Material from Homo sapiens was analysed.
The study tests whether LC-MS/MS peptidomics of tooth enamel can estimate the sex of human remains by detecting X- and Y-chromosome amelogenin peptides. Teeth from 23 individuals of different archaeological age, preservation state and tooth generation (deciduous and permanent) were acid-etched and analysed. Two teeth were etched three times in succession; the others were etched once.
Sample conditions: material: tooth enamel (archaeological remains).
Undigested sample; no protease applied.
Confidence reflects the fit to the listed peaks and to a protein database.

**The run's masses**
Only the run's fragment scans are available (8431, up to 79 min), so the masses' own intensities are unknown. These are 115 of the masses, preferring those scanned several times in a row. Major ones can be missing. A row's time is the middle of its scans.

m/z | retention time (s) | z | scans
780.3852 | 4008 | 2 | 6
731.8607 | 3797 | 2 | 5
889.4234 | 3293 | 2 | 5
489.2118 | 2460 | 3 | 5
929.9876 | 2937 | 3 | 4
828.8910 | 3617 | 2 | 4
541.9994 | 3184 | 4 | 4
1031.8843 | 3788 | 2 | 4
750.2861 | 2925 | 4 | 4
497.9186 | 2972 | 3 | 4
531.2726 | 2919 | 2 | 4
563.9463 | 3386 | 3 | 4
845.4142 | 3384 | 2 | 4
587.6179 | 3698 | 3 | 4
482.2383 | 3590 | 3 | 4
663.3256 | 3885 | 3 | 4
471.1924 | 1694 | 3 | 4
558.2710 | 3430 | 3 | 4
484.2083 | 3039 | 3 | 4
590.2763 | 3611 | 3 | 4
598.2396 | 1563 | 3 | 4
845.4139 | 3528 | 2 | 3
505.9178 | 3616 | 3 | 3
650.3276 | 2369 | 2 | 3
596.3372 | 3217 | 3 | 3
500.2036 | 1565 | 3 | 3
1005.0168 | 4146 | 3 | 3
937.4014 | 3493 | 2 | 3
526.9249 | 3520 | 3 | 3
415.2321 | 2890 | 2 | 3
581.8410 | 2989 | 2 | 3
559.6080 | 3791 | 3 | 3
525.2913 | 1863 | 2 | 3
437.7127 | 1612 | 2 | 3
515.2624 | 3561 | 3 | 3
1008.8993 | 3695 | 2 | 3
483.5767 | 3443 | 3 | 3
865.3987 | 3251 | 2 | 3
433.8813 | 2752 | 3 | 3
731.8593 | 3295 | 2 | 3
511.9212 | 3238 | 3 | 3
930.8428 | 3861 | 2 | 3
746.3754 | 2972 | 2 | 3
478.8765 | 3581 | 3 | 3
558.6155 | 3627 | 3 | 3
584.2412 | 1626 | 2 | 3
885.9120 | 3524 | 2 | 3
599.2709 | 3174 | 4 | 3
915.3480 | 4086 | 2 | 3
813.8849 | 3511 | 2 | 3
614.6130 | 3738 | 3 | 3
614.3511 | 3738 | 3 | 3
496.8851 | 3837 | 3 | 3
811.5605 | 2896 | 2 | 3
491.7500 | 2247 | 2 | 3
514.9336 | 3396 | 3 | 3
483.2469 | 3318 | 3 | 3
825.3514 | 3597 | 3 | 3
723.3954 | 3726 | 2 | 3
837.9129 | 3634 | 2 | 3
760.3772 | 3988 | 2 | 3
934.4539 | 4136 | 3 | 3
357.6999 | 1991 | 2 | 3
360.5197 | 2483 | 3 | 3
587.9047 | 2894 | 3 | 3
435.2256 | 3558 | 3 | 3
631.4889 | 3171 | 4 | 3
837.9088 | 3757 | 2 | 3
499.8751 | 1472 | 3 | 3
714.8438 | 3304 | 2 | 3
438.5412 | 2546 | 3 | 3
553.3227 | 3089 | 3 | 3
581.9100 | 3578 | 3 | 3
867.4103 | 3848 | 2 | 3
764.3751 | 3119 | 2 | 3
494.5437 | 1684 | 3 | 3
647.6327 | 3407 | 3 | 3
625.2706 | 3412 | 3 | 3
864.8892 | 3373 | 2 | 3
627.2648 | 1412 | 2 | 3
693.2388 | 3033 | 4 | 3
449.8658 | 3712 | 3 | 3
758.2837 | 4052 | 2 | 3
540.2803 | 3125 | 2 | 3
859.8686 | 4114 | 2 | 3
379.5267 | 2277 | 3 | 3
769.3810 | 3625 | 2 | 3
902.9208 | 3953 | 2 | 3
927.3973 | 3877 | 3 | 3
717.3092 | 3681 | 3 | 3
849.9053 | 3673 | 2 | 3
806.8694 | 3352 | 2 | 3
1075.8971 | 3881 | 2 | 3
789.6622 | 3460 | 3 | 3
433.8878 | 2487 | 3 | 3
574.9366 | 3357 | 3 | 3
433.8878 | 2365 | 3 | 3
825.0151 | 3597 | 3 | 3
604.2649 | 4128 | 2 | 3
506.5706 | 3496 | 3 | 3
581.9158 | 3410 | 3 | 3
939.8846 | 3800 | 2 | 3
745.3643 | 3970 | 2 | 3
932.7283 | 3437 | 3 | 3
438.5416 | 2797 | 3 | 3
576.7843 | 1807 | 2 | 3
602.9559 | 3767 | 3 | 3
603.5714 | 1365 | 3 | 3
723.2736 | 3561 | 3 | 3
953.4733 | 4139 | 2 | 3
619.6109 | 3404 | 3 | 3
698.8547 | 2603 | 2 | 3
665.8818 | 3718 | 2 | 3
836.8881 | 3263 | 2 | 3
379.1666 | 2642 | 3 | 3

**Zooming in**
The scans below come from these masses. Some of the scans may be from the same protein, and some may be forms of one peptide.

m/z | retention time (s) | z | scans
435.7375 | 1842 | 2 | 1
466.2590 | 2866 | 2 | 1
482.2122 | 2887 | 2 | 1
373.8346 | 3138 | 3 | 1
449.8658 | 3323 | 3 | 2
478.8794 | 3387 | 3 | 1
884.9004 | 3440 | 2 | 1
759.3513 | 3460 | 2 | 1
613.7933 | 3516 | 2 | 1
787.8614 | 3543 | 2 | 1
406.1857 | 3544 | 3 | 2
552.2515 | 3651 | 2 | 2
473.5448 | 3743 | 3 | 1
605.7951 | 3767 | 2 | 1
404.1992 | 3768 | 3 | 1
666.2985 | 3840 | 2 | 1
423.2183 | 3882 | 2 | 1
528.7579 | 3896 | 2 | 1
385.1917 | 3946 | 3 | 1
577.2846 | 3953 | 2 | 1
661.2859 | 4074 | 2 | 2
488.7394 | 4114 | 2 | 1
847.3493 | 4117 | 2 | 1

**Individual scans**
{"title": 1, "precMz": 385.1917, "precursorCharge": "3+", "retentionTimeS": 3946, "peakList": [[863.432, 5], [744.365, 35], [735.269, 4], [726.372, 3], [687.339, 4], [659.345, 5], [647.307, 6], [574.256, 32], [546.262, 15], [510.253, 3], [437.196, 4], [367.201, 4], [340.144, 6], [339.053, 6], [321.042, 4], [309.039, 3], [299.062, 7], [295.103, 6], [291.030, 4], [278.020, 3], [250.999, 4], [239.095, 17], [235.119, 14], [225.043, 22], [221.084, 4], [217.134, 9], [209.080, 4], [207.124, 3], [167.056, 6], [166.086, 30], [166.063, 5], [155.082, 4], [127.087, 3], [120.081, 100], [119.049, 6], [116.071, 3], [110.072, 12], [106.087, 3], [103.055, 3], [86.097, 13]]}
ID: PHMAHLGPFF [99%]
Peak annotations: 120.081 [immonium F]; 744.365 [b7]; 574.256 [b5]; 166.086 [y1]; 546.262 [a5]; 235.119 [b2]; 86.097 [immonium L/I]; 110.072 [immonium H]; 340.144 [HMA internal]; 659.345 [a6]; 155.082 [GP internal]; 437.196 [b4]; 687.339 [b6]; 127.087 [GP-28 internal]; 207.124 [a2]

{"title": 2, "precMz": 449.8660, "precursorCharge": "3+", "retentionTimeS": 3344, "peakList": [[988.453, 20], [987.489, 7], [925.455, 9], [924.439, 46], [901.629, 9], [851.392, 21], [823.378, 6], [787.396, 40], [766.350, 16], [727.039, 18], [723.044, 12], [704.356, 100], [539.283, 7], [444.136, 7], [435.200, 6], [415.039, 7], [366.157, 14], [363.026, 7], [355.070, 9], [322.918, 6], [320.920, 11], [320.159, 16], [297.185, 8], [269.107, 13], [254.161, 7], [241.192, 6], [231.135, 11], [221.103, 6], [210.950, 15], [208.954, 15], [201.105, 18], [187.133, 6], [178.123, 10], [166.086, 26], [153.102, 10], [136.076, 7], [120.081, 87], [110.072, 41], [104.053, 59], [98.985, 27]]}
ID: MPMHM(+15.99)PRMPGF [95%]
Peak annotations: 704.356 [y6]; 120.081 [immonium F]; 104.053 [immonium M]; 110.072 [immonium H]; 787.396 [y7-64]; 166.086 [y1]; 851.392 [y7]; 988.453 [y8]; 201.105 [a2]; 320.159 [y3]; 766.350 [PMHM(+15.99)PR internal]; 366.157 [PMH internal]; 269.107 [MH internal]; 254.161 [PR internal]

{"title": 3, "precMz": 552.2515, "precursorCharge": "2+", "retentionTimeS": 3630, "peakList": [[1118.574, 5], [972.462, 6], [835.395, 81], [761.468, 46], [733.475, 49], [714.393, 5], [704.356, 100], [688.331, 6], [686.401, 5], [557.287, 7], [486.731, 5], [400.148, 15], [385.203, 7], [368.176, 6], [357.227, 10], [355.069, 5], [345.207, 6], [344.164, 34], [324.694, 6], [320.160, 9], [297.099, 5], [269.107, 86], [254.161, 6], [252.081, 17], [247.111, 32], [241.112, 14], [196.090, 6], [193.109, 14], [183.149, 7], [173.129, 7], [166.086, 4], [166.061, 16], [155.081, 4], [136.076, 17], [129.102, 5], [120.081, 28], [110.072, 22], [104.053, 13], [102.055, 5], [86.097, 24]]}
Compared with scan 2, the neutral mass is about 244.09 Da lighter. The peaks in common include scan 2's y1, y3 and y6.
ID: MHMPRMPGF [99%]
Peak annotations: 704.356 [y6]; 269.107 [b2]; 835.395 [y7]; 344.164 [y6-17^2]; 120.081 [immonium F]; 110.072 [immonium H]; 400.148 [b3]; 241.112 [a2]; 104.053 [immonium M]; 320.160 [y3]; 385.203 [MPR internal]; 254.161 [PR internal]; 972.462 [y8]; 486.731 [y8^2]; 166.086 [y1]; 155.081 [PG internal]

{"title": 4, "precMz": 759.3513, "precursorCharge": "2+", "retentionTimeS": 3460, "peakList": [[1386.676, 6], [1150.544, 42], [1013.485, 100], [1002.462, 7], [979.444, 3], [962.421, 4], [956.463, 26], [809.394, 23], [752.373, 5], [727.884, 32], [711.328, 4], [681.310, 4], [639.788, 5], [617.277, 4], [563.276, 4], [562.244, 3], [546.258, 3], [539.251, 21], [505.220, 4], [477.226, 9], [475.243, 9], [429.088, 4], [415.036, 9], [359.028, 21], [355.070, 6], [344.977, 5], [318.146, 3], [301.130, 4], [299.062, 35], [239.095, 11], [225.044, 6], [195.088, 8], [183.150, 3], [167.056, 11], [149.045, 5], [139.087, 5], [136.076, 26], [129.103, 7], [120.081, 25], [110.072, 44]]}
ID: FGYHGFGGRPPYY [99%]
Peak annotations: 1013.485 [y9]; 110.072 [immonium H]; 1150.544 [y10]; 956.463 [y8]; 136.076 [immonium Y]; 120.081 [immonium F]; 809.394 [y7]; 539.251 [y4]; 477.226 [a4]; 195.088 [HG internal]; 752.373 [y6]; 505.220 [b4]; 301.130 [YH internal]; 962.421 [b9-17]; 562.244 [b5]

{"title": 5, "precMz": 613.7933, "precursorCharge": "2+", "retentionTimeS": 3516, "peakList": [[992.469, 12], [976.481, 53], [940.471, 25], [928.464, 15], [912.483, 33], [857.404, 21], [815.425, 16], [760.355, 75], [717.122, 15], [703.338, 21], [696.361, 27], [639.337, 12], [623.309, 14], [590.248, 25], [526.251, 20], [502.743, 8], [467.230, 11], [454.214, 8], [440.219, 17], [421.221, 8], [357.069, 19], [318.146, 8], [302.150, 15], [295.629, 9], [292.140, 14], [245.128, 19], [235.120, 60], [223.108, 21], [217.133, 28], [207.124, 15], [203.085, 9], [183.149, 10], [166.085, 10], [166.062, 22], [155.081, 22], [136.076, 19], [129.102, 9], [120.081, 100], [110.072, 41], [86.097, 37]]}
ID: PHM(+15.99)AHLGPFFG [99%]
Peak annotations: 120.081 [immonium F]; 760.355 [b7]; 235.120 [b2]; 110.072 [immonium H]; 86.097 [immonium L/I]; 217.133 [PF-28 internal]; 696.361 [b7-64]; 590.248 [b5]; 155.081 [GP internal]; 223.108 [y2]; 703.338 [b6]; 857.404 [b8]; 526.251 [b5-64]; 245.128 [PF internal]; 928.464 [y9-64]; 207.124 [a2]; 302.150 [GPF internal]; 639.337 [b6-64]; 992.469 [y9]; 467.230 [y4]; 295.629 [b5^2]; 502.743 [b9^2]

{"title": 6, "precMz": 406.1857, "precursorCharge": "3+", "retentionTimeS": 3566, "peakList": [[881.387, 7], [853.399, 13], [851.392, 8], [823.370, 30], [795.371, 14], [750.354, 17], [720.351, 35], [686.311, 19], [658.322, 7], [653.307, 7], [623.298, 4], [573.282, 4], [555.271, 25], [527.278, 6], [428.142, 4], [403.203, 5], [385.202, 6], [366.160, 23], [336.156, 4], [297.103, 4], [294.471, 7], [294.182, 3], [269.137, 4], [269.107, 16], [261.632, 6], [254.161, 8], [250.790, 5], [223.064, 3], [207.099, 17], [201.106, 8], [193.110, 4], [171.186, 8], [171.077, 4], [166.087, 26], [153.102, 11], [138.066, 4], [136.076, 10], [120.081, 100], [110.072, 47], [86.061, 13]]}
ID: PMHMPRMP(+15.99)GF [55%]; alternatively PMHMPRM(+15.99)PGF [45%]
Positional isomers that this scan does not fully resolve.
Peak annotations for the leading candidate: 120.081 [immonium F]; 110.072 [immonium H]; 720.351 [y6]; 166.087 [y1]; 555.271 [PRMP(+15.99)G internal]; 366.160 [b3]; 750.354 [b6]; 269.107 [MH internal]; 853.399 [a7]; 201.106 [a2]; 254.161 [PR internal]; 851.392 [y7]; 881.387 [b7]; 385.202 [MPR internal]; 336.156 [y3]; 171.077 [P(+15.99)G internal]; 623.298 [y5]

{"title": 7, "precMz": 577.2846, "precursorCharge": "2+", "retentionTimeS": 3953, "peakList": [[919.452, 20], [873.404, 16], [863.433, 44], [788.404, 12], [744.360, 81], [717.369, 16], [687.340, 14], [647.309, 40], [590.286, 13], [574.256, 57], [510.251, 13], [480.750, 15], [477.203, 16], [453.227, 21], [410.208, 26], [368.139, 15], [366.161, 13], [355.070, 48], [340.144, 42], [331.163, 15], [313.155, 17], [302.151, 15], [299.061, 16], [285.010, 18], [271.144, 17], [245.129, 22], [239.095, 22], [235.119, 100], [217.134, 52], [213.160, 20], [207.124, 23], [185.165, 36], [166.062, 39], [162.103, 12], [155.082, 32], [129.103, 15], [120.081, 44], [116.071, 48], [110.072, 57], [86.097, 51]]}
The same neutral mass as scan 1, in a different charge state and at about the same time. Shared peaks include scan 1's b2, b5, b6 and b7.
ID: PHMAHLGPFF [99%]
Peak annotations: 235.119 [b2]; 744.360 [b7]; 574.256 [b5]; 110.072 [immonium H]; 217.134 [PF-28 internal]; 86.097 [immonium L/I]; 120.081 [immonium F]; 340.144 [HMA internal]; 155.082 [GP internal]; 410.208 [y3]; 207.124 [a2]; 245.129 [PF internal]; 453.227 [MAHL internal]; 919.452 [y8]; 313.155 [y2]; 477.203 [HMAH internal]; 717.369 [y6]; 302.151 [GPF internal]; 687.340 [b6]; 366.161 [b3]; 788.404 [y7]

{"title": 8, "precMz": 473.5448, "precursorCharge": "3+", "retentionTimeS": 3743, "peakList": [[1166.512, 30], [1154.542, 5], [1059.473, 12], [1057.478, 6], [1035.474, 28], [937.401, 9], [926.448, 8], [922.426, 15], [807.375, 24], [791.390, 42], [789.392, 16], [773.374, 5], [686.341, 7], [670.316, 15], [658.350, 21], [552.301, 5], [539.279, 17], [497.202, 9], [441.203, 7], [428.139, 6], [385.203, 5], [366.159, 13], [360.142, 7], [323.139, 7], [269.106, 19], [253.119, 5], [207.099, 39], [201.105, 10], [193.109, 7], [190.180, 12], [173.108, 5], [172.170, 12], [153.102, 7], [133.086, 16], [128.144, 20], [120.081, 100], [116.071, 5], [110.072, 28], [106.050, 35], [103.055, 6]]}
ID: MPMHMPRMPGFS [99%]
Peak annotations: 120.081 [immonium F]; 791.390 [y7]; 106.050 [y1]; 1166.512 [b10]; 110.072 [immonium H]; 269.106 [MH internal]; 539.279 [PRMPG internal]; 922.426 [y8]; 366.159 [PMH internal]; 201.105 [a2]; 497.202 [b4]; 686.341 [PRMPGF internal]; 441.203 [b7^2]; 360.142 [b3]; 385.203 [MPR internal]; 773.374 [y7-18]; 253.119 [y2]

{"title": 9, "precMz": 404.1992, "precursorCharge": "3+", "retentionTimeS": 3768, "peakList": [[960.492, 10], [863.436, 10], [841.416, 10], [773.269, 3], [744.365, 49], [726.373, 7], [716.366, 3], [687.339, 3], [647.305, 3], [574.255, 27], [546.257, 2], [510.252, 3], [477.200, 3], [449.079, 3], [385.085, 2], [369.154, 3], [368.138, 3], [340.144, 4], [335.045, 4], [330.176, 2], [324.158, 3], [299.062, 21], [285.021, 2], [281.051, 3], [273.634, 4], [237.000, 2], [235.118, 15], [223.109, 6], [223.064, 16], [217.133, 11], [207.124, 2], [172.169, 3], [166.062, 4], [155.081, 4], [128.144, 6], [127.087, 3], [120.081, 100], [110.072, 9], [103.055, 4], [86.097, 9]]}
Against scan 5, this peptide measures about 16.00 Da lighter. Recurring here: scan 5's b2 and y2. Moved by the same mass: that scan's b5 to 574.255, b6 to 687.339, b7 to 744.365, b8 to 841.416.
ID: PHMAHLGPFFG [99%]
Peak annotations: 120.081 [immonium F]; 744.365 [b7]; 574.255 [b5]; 235.118 [b2]; 841.416 [b8]; 110.072 [immonium H]; 86.097 [immonium L/I]; 223.109 [y2]; 155.081 [GP internal]; 340.144 [HMA internal]; 127.087 [GP-28 internal]; 716.366 [a7]; 477.200 [HMAH internal]; 687.339 [b6]; 207.124 [a2]

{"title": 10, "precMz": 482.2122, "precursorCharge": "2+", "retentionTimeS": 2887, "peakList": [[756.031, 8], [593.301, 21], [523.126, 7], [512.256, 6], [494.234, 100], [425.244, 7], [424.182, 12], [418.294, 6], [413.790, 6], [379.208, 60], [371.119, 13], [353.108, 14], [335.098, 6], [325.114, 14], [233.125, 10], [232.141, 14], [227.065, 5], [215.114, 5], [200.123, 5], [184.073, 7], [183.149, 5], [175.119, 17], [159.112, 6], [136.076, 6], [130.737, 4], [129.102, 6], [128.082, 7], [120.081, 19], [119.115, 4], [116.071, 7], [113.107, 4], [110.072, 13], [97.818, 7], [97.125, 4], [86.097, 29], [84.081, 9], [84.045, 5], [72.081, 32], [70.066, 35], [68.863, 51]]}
ID: (-17.03)-QDGSVDFGR [98%]
Peak annotations: 494.234 [y4]; 379.208 [y3]; 72.081 [immonium V]; 593.301 [y5]; 120.081 [immonium F]; 175.119 [y1]; 353.108 [b4-18]; 232.141 [y2]; 371.119 [b4]; 215.114 [y2-17]; 84.045 [a1]; 227.065 [b2]

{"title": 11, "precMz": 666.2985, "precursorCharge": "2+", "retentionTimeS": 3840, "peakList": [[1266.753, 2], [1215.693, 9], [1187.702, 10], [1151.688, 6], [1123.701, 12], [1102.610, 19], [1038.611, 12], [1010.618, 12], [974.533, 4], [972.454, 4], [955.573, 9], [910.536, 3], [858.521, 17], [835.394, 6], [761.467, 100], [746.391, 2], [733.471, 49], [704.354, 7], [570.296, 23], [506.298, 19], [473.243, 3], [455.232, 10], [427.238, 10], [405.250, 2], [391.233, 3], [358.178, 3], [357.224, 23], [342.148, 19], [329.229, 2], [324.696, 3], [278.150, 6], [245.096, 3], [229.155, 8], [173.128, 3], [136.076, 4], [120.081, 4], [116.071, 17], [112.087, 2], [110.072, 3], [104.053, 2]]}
Against scan 2, this peptide measures about 15.99 Da lighter. The peaks in common include that scan's y6. Moved by the same mass: that scan's y7 to 835.394, y8 to 972.454.
ID: MPMHMPRMPGF [90%]
Peak annotations: 704.354 [y6]; 835.394 [y7]; 972.454 [y8]; 120.081 [immonium F]; 110.072 [immonium H]; 104.053 [immonium M]; 112.087 [immonium R-17]

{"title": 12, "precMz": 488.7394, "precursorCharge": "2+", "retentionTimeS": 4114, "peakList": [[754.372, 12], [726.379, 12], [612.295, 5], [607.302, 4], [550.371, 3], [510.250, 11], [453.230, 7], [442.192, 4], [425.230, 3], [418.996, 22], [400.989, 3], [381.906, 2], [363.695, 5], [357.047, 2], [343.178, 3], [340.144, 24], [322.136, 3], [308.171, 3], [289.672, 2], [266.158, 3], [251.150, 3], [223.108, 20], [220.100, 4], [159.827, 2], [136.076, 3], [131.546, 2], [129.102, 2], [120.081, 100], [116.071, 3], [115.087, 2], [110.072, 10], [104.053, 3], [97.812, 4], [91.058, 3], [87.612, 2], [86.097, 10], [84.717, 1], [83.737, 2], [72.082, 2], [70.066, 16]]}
Compared with scan 9, this peptide measures about 234.11 Da lighter. Recurring here: that scan's y2. Moved by the same mass: scan 9's b5 to 340.144 (b3 here), b6 to 453.230 (b4 here), b7 to 510.250 (b5 here), b8 to 607.302 (b6 here).
ID: MAHLGPFFG [98%]
Peak annotations: 120.081 [immonium F]; 340.144 [b3]; 223.108 [y2]; 70.066 [immonium P]; 754.372 [b7]; 726.379 [a7]; 510.250 [b5]; 86.097 [immonium L/I]; 110.072 [immonium H]; 453.230 [b4]; 607.302 [b6]; 322.136 [b3-18]; 425.230 [a4]; 251.150 [HL internal]; 104.053 [immonium M]; 308.171 [HLG internal]

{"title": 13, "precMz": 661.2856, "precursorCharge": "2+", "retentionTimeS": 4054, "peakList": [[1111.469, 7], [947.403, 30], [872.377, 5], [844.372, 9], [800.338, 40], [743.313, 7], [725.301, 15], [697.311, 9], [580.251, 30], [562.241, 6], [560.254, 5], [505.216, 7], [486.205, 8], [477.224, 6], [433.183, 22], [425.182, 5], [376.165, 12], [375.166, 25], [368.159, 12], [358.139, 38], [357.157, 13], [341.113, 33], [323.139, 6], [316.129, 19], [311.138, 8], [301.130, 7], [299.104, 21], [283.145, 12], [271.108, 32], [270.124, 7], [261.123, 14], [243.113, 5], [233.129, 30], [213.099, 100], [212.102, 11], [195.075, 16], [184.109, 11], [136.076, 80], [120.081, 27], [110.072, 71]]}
ID: NPYFGYFGYHG [99%]
Peak annotations: 213.099 [y2]; 136.076 [immonium Y]; 110.072 [immonium H]; 800.338 [y7]; 358.139 [b3-17]; 233.129 [PY-28 internal]; 947.403 [y8]; 580.251 [y5]; 120.081 [immonium F]; 375.166 [b3]; 433.183 [y4]; 195.075 [b2-17]; 725.301 [b6-17]; 261.123 [PY internal]; 357.157 [b3-18]; 376.165 [y3]; 283.145 [YF-28 internal]; 368.159 [YFG internal]; 184.109 [a2]; 212.102 [b2]; 311.138 [YF internal]; 301.130 [YH internal]; 505.216 [FGYH internal]; 743.313 [y6]; 425.182 [GYFG internal]

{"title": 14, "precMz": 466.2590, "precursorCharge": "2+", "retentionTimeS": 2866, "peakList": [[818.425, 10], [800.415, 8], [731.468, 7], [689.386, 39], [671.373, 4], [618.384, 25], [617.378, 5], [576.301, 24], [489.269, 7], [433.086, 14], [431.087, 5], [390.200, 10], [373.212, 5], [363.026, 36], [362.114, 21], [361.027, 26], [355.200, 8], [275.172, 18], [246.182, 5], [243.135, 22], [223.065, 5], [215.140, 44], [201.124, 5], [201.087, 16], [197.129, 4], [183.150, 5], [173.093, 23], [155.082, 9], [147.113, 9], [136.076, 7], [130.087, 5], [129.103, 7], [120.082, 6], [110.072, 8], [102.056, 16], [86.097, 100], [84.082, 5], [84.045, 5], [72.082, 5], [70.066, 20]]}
ID: LELSVDGAK [99%]
Peak annotations: 86.097 [immonium L/I]; 215.140 [a2]; 689.386 [y7]; 576.301 [y6]; 243.135 [b2]; 275.172 [y3]; 102.056 [immonium E]; 390.200 [y4]; 818.425 [y8]; 147.113 [y1]; 800.415 [y8-18]; 129.103 [y1-18]; 489.269 [y5]; 72.082 [immonium V]; 130.087 [y1-17]; 84.045 [immonium E-18]; 201.124 [y2-17]; 84.082 [immonium K-17]; 671.373 [y7-18]

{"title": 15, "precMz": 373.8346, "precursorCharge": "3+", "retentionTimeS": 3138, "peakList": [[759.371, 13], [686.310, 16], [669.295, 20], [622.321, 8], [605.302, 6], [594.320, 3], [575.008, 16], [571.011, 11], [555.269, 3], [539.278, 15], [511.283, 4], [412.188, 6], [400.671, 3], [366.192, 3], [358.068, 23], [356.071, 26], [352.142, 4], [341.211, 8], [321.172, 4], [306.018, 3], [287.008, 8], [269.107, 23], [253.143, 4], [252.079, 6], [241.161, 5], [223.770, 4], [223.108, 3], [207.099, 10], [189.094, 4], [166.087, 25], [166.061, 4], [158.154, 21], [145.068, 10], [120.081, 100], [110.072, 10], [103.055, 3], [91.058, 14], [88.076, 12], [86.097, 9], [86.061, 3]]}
ID: MHM(+15.99)PRMPGF [65%]; alternatively MHMPRM(+15.99)PGF [35%]
Positional isomers that this scan does not fully resolve.
Peak annotations for the leading candidate: 120.081 [immonium F]; 166.087 [y1]; 269.107 [b2]; 669.295 [b5]; 539.278 [PRMPG internal]; 110.072 [immonium H]; 605.302 [b5-64]; 352.142 [b3-64]; 223.108 [y2]; 400.671 [b6^2]

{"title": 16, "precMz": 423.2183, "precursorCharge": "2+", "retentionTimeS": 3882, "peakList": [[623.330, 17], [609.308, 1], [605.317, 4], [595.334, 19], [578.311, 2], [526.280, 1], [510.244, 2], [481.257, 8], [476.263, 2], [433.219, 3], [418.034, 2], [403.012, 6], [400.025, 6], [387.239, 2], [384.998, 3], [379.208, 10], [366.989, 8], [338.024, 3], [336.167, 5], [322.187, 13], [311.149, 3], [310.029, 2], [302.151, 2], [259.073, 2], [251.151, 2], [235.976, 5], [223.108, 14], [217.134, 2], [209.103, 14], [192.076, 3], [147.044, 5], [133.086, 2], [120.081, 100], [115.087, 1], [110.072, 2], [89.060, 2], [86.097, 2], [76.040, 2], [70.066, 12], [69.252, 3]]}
Against scan 12, this peptide measures about 131.04 Da lighter. The peaks in common include scan 12's y2. Moved by the same mass: scan 12's b3 to 209.103 (b2 here), b4 to 322.187 (b3 here), b5 to 379.208 (b4 here), b6 to 476.263 (b5 here), b7 to 623.330 (b6 here).
ID: AHLGPFFG [99%]
Peak annotations: 120.081 [immonium F]; 595.334 [a6]; 623.330 [b6]; 209.103 [b2]; 223.108 [y2]; 322.187 [b3]; 70.066 [immonium P]; 379.208 [b4]; 605.317 [b6-18]; 110.072 [immonium H]; 86.097 [immonium L/I]; 251.151 [HL internal]; 476.263 [b5]; 76.040 [y1]; 302.151 [GPF internal]

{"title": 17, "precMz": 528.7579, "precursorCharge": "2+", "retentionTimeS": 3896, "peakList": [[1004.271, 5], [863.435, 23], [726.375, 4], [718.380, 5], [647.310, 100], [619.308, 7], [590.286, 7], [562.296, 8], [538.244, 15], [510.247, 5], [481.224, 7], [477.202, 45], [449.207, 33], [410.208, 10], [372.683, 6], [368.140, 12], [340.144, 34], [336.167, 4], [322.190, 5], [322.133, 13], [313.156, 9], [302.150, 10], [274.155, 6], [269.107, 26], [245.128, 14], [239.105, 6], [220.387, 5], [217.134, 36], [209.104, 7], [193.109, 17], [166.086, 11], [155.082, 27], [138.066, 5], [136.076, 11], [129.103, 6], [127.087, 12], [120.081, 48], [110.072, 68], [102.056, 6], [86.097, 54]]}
Against scan 1, the neutral mass is about 97.05 Da lighter. Shared peaks include that scan's y1. Moved by the same mass: scan 1's b4 to 340.144 (b3 here), b5 to 477.202 (b4 here), b6 to 590.286 (b5 here), b7 to 647.310 (b6 here).
ID: HMAHLGPFF [99%]
Peak annotations: 647.310 [b6]; 110.072 [immonium H]; 86.097 [immonium L/I]; 120.081 [immonium F]; 477.202 [b4]; 217.134 [PF-28 internal]; 340.144 [b3]; 449.207 [a4]; 155.082 [GP internal]; 269.107 [b2]; 245.128 [PF internal]; 322.133 [b3-18]; 127.087 [GP-28 internal]; 166.086 [y1]; 302.150 [GPF internal]; 410.208 [y3]; 313.156 [y2]; 562.296 [a5]; 590.286 [b5]; 209.104 [AH internal]; 372.683 [b7^2]; 239.105 [b4^2]; 322.190 [AHL internal]

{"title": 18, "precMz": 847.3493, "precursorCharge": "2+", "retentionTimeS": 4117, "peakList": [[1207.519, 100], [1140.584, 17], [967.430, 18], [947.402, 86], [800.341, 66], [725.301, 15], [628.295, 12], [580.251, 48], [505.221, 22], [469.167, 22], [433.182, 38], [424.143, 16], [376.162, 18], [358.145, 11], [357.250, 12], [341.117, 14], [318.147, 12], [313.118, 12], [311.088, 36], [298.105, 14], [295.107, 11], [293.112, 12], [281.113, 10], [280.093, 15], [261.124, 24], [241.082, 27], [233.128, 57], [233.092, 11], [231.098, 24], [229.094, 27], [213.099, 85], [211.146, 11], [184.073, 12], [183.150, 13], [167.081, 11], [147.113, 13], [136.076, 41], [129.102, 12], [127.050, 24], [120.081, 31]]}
Compared with scan 13, this peptide measures about 372.13 Da heavier. Recurring here: that scan's y2, y3, y4, y5, y7 and y8.
ID: EEGGNPYFGYFGYHG [99%]
Peak annotations: 1207.519 [y10]; 947.402 [y8]; 213.099 [y2]; 800.341 [y7]; 233.128 [PY-28 internal]; 580.251 [y5]; 136.076 [immonium Y]; 433.182 [y4]; 120.081 [immonium F]; 241.082 [b2-18]; 229.094 [GGN internal]; 261.124 [PY internal]; 231.098 [a2]; 469.167 [b5-18]; 505.221 [FGYH internal]; 376.162 [y3]; 298.105 [b3-18]

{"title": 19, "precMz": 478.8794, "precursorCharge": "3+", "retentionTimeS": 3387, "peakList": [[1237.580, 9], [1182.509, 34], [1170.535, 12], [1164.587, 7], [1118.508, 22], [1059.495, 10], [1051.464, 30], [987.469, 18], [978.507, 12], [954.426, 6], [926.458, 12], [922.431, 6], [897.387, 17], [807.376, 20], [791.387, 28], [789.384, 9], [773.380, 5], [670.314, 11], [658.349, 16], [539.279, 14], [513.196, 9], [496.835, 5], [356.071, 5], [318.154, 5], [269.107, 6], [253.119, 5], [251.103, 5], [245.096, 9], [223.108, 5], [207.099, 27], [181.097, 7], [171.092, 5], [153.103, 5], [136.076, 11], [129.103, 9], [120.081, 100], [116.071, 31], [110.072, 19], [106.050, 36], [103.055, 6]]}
Against scan 8, the neutral mass is about 16.00 Da heavier. Shared peaks include that scan's y1, y2, y7 and y8. Shifted by that mass: that scan's b4 to 513.196, b10 to 1182.509.
ID: M(+15.99)PMHMPRMPGFS [80%]; alternatively MPM(+15.99)HMPRMPGFS [10%]
Positional isomers that this scan does not fully resolve.
Peak annotations for the leading candidate: 120.081 [immonium F]; 106.050 [y1]; 1182.509 [b10]; 791.387 [y7]; 1118.508 [b10-64]; 110.072 [immonium H]; 897.387 [b7]; 539.279 [PRMPG internal]; 1059.495 [y9]; 245.096 [b2]; 513.196 [b4]; 181.097 [b2-64]; 922.431 [y8]; 269.107 [MH internal]; 773.380 [y7-18]; 253.119 [y2]

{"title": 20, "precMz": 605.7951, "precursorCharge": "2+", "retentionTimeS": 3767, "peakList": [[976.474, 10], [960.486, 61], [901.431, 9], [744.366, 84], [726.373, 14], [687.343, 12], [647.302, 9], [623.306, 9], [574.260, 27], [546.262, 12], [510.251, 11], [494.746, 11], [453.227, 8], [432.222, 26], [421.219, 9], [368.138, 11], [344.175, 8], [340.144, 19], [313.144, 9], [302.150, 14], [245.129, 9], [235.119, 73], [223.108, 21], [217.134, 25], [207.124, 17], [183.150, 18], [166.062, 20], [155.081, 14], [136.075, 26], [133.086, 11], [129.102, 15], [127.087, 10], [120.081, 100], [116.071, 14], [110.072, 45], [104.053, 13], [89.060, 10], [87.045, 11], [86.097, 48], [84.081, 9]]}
Same neutral mass as scan 9, in a different charge state and at about the same time. Shared peaks include that scan's b2, b5, b6, b7 and y2.
ID: PHMAHLGPFFG [99%]
Peak annotations: 120.081 [immonium F]; 744.366 [b7]; 235.119 [b2]; 86.097 [immonium L/I]; 110.072 [immonium H]; 574.260 [b5]; 217.134 [PF-28 internal]; 223.108 [y2]; 340.144 [HMA internal]; 207.124 [a2]; 302.150 [GPF internal]; 155.081 [GP internal]; 104.053 [immonium M]; 546.262 [a5]; 687.343 [b6]; 494.746 [b9^2]; 127.087 [GP-28 internal]; 976.474 [y9]; 421.219 [b8^2]; 245.129 [PF internal]; 344.175 [b6^2]; 453.227 [MAHL internal]

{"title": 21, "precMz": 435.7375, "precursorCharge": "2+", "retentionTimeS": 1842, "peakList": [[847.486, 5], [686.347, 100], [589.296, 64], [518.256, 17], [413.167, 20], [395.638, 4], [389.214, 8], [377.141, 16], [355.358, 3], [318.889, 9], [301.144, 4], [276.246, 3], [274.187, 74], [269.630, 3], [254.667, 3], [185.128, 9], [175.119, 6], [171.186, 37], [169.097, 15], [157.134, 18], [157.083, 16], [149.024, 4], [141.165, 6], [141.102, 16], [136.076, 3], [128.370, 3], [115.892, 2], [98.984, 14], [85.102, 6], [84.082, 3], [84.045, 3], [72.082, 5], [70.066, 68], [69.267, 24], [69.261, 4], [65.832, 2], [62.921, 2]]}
ID: APLAEDVR [98%]
Peak annotations: 274.187 [y2]; 70.066 [immonium P]; 589.296 [y5]; 157.134 [LA-28 internal]; 518.256 [y4]; 141.102 [a2]; 169.097 [b2]; 185.128 [LA internal]; 389.214 [y3]; 175.119 [y1]; 72.082 [immonium V]; 84.045 [immonium E-18]

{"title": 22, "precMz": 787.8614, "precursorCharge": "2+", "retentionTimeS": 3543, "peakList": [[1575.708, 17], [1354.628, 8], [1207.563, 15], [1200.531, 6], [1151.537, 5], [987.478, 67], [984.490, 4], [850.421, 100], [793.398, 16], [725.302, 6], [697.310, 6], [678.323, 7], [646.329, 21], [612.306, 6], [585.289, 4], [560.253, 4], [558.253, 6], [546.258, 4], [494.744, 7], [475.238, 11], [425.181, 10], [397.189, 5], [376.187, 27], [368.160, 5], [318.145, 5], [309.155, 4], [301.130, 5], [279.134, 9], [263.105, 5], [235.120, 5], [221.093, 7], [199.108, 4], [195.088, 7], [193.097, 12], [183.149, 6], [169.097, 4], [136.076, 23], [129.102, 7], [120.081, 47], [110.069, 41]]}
ID: GYFGYHGFGGRPPY [99%]
Peak annotations: 850.421 [y8]; 987.478 [y9]; 120.081 [immonium F]; 110.069 [immonium H]; 376.187 [y3]; 136.076 [immonium Y]; 646.329 [y6]; 793.398 [y7]; 1207.563 [y11]; 193.097 [a2]; 425.181 [b4]; 279.134 [y2]; 1354.628 [y12]; 195.088 [HG internal]; 221.093 [b2]; 725.302 [b6]; 697.310 [a6]; 301.130 [YH internal]; 368.160 [b3]; 397.189 [a4]

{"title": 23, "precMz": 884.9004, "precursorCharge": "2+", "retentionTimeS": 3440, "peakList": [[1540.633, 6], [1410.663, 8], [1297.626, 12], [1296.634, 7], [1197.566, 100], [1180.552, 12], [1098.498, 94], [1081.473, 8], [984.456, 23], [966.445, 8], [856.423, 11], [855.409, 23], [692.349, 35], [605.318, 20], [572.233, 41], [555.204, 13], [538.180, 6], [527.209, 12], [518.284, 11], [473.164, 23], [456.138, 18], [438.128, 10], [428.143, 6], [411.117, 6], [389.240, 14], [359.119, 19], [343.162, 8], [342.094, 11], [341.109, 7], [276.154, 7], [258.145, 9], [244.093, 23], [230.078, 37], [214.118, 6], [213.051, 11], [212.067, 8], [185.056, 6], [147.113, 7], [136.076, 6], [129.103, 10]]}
ID: DNENVVNEYSSELEK [99%]
Peak annotations: 1197.566 [y10]; 1098.498 [y9]; 572.233 [b5]; 230.078 [b2]; 692.349 [y6]; 984.456 [y8]; 244.093 [NE internal]; 473.164 [b4]; 855.409 [y7]; 605.318 [y5]; 359.119 [b3]; 456.138 [b4-17]; 389.240 [y3]; 555.204 [b5-17]; 1180.552 [y10-17]; 518.284 [y4]; 342.094 [b3-17]; 213.051 [b2-17]; 129.103 [y1-18]; 258.145 [y2-18]; 966.445 [y8-18]; 1081.473 [y9-17]; 343.162 [ENV internal]; 212.067 [b2-18]; 1410.663 [y12]; 1296.634 [y11]; 147.113 [y1]; 341.109 [b3-18]; 276.154 [y2]; 136.076 [immonium Y]; 214.118 [NV internal]

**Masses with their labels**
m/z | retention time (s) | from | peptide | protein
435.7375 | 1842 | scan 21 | APLAEDVR | APOA4
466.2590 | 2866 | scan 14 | LELSVDGAK | C4A (or a close relative)
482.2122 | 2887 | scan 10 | (-17.03)-QDGSVDFGR | FGB
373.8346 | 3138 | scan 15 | MHM(+15.99)PRMPGF (site uncertain) | ENAM
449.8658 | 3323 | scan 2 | MPMHM(+15.99)PRMPGF | ENAM
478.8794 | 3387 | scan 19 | M(+15.99)PMHMPRMPGFS (site uncertain) | ENAM
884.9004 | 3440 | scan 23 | DNENVVNEYSSELEK | FGB
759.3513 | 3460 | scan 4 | FGYHGFGGRPPYY | ENAM
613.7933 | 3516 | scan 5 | PHM(+15.99)AHLGPFFG | ENAM
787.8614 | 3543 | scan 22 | GYFGYHGFGGRPPY | ENAM
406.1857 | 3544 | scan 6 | PMHMPRMP(+15.99)GF (site uncertain) | ENAM
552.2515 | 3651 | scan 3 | MHMPRMPGF | ENAM
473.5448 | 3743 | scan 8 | MPMHMPRMPGFS | ENAM
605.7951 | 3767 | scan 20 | PHMAHLGPFFG | ENAM
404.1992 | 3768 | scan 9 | PHMAHLGPFFG | ENAM
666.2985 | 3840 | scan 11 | MPMHMPRMPGF | ENAM
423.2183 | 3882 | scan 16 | AHLGPFFG | ENAM
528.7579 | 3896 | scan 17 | HMAHLGPFF | ENAM
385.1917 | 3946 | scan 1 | PHMAHLGPFF | ENAM
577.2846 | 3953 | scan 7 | PHMAHLGPFF | ENAM
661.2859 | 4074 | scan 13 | NPYFGYFGYHG | ENAM
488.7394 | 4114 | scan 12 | MAHLGPFFG | ENAM
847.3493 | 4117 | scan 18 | EEGGNPYFGYFGYHG | ENAM

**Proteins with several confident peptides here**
- Scans 1, 2, 3, 4, 5, 6, 7, 8, 9, 11, 12, 13, 15, 16, 17, 18, 19, 20 and 22: 13 peptides of Enamelin (ENAM, Q9NRM1). These scans cover residues 40-51, 69-79 and 193-215 of its 1142 residues.
- Scans 10 and 23: 2 peptides of Fibrinogen beta chain (FGB, P02675). These scans cover residues 164-178 and 286-294 of its 491 residues.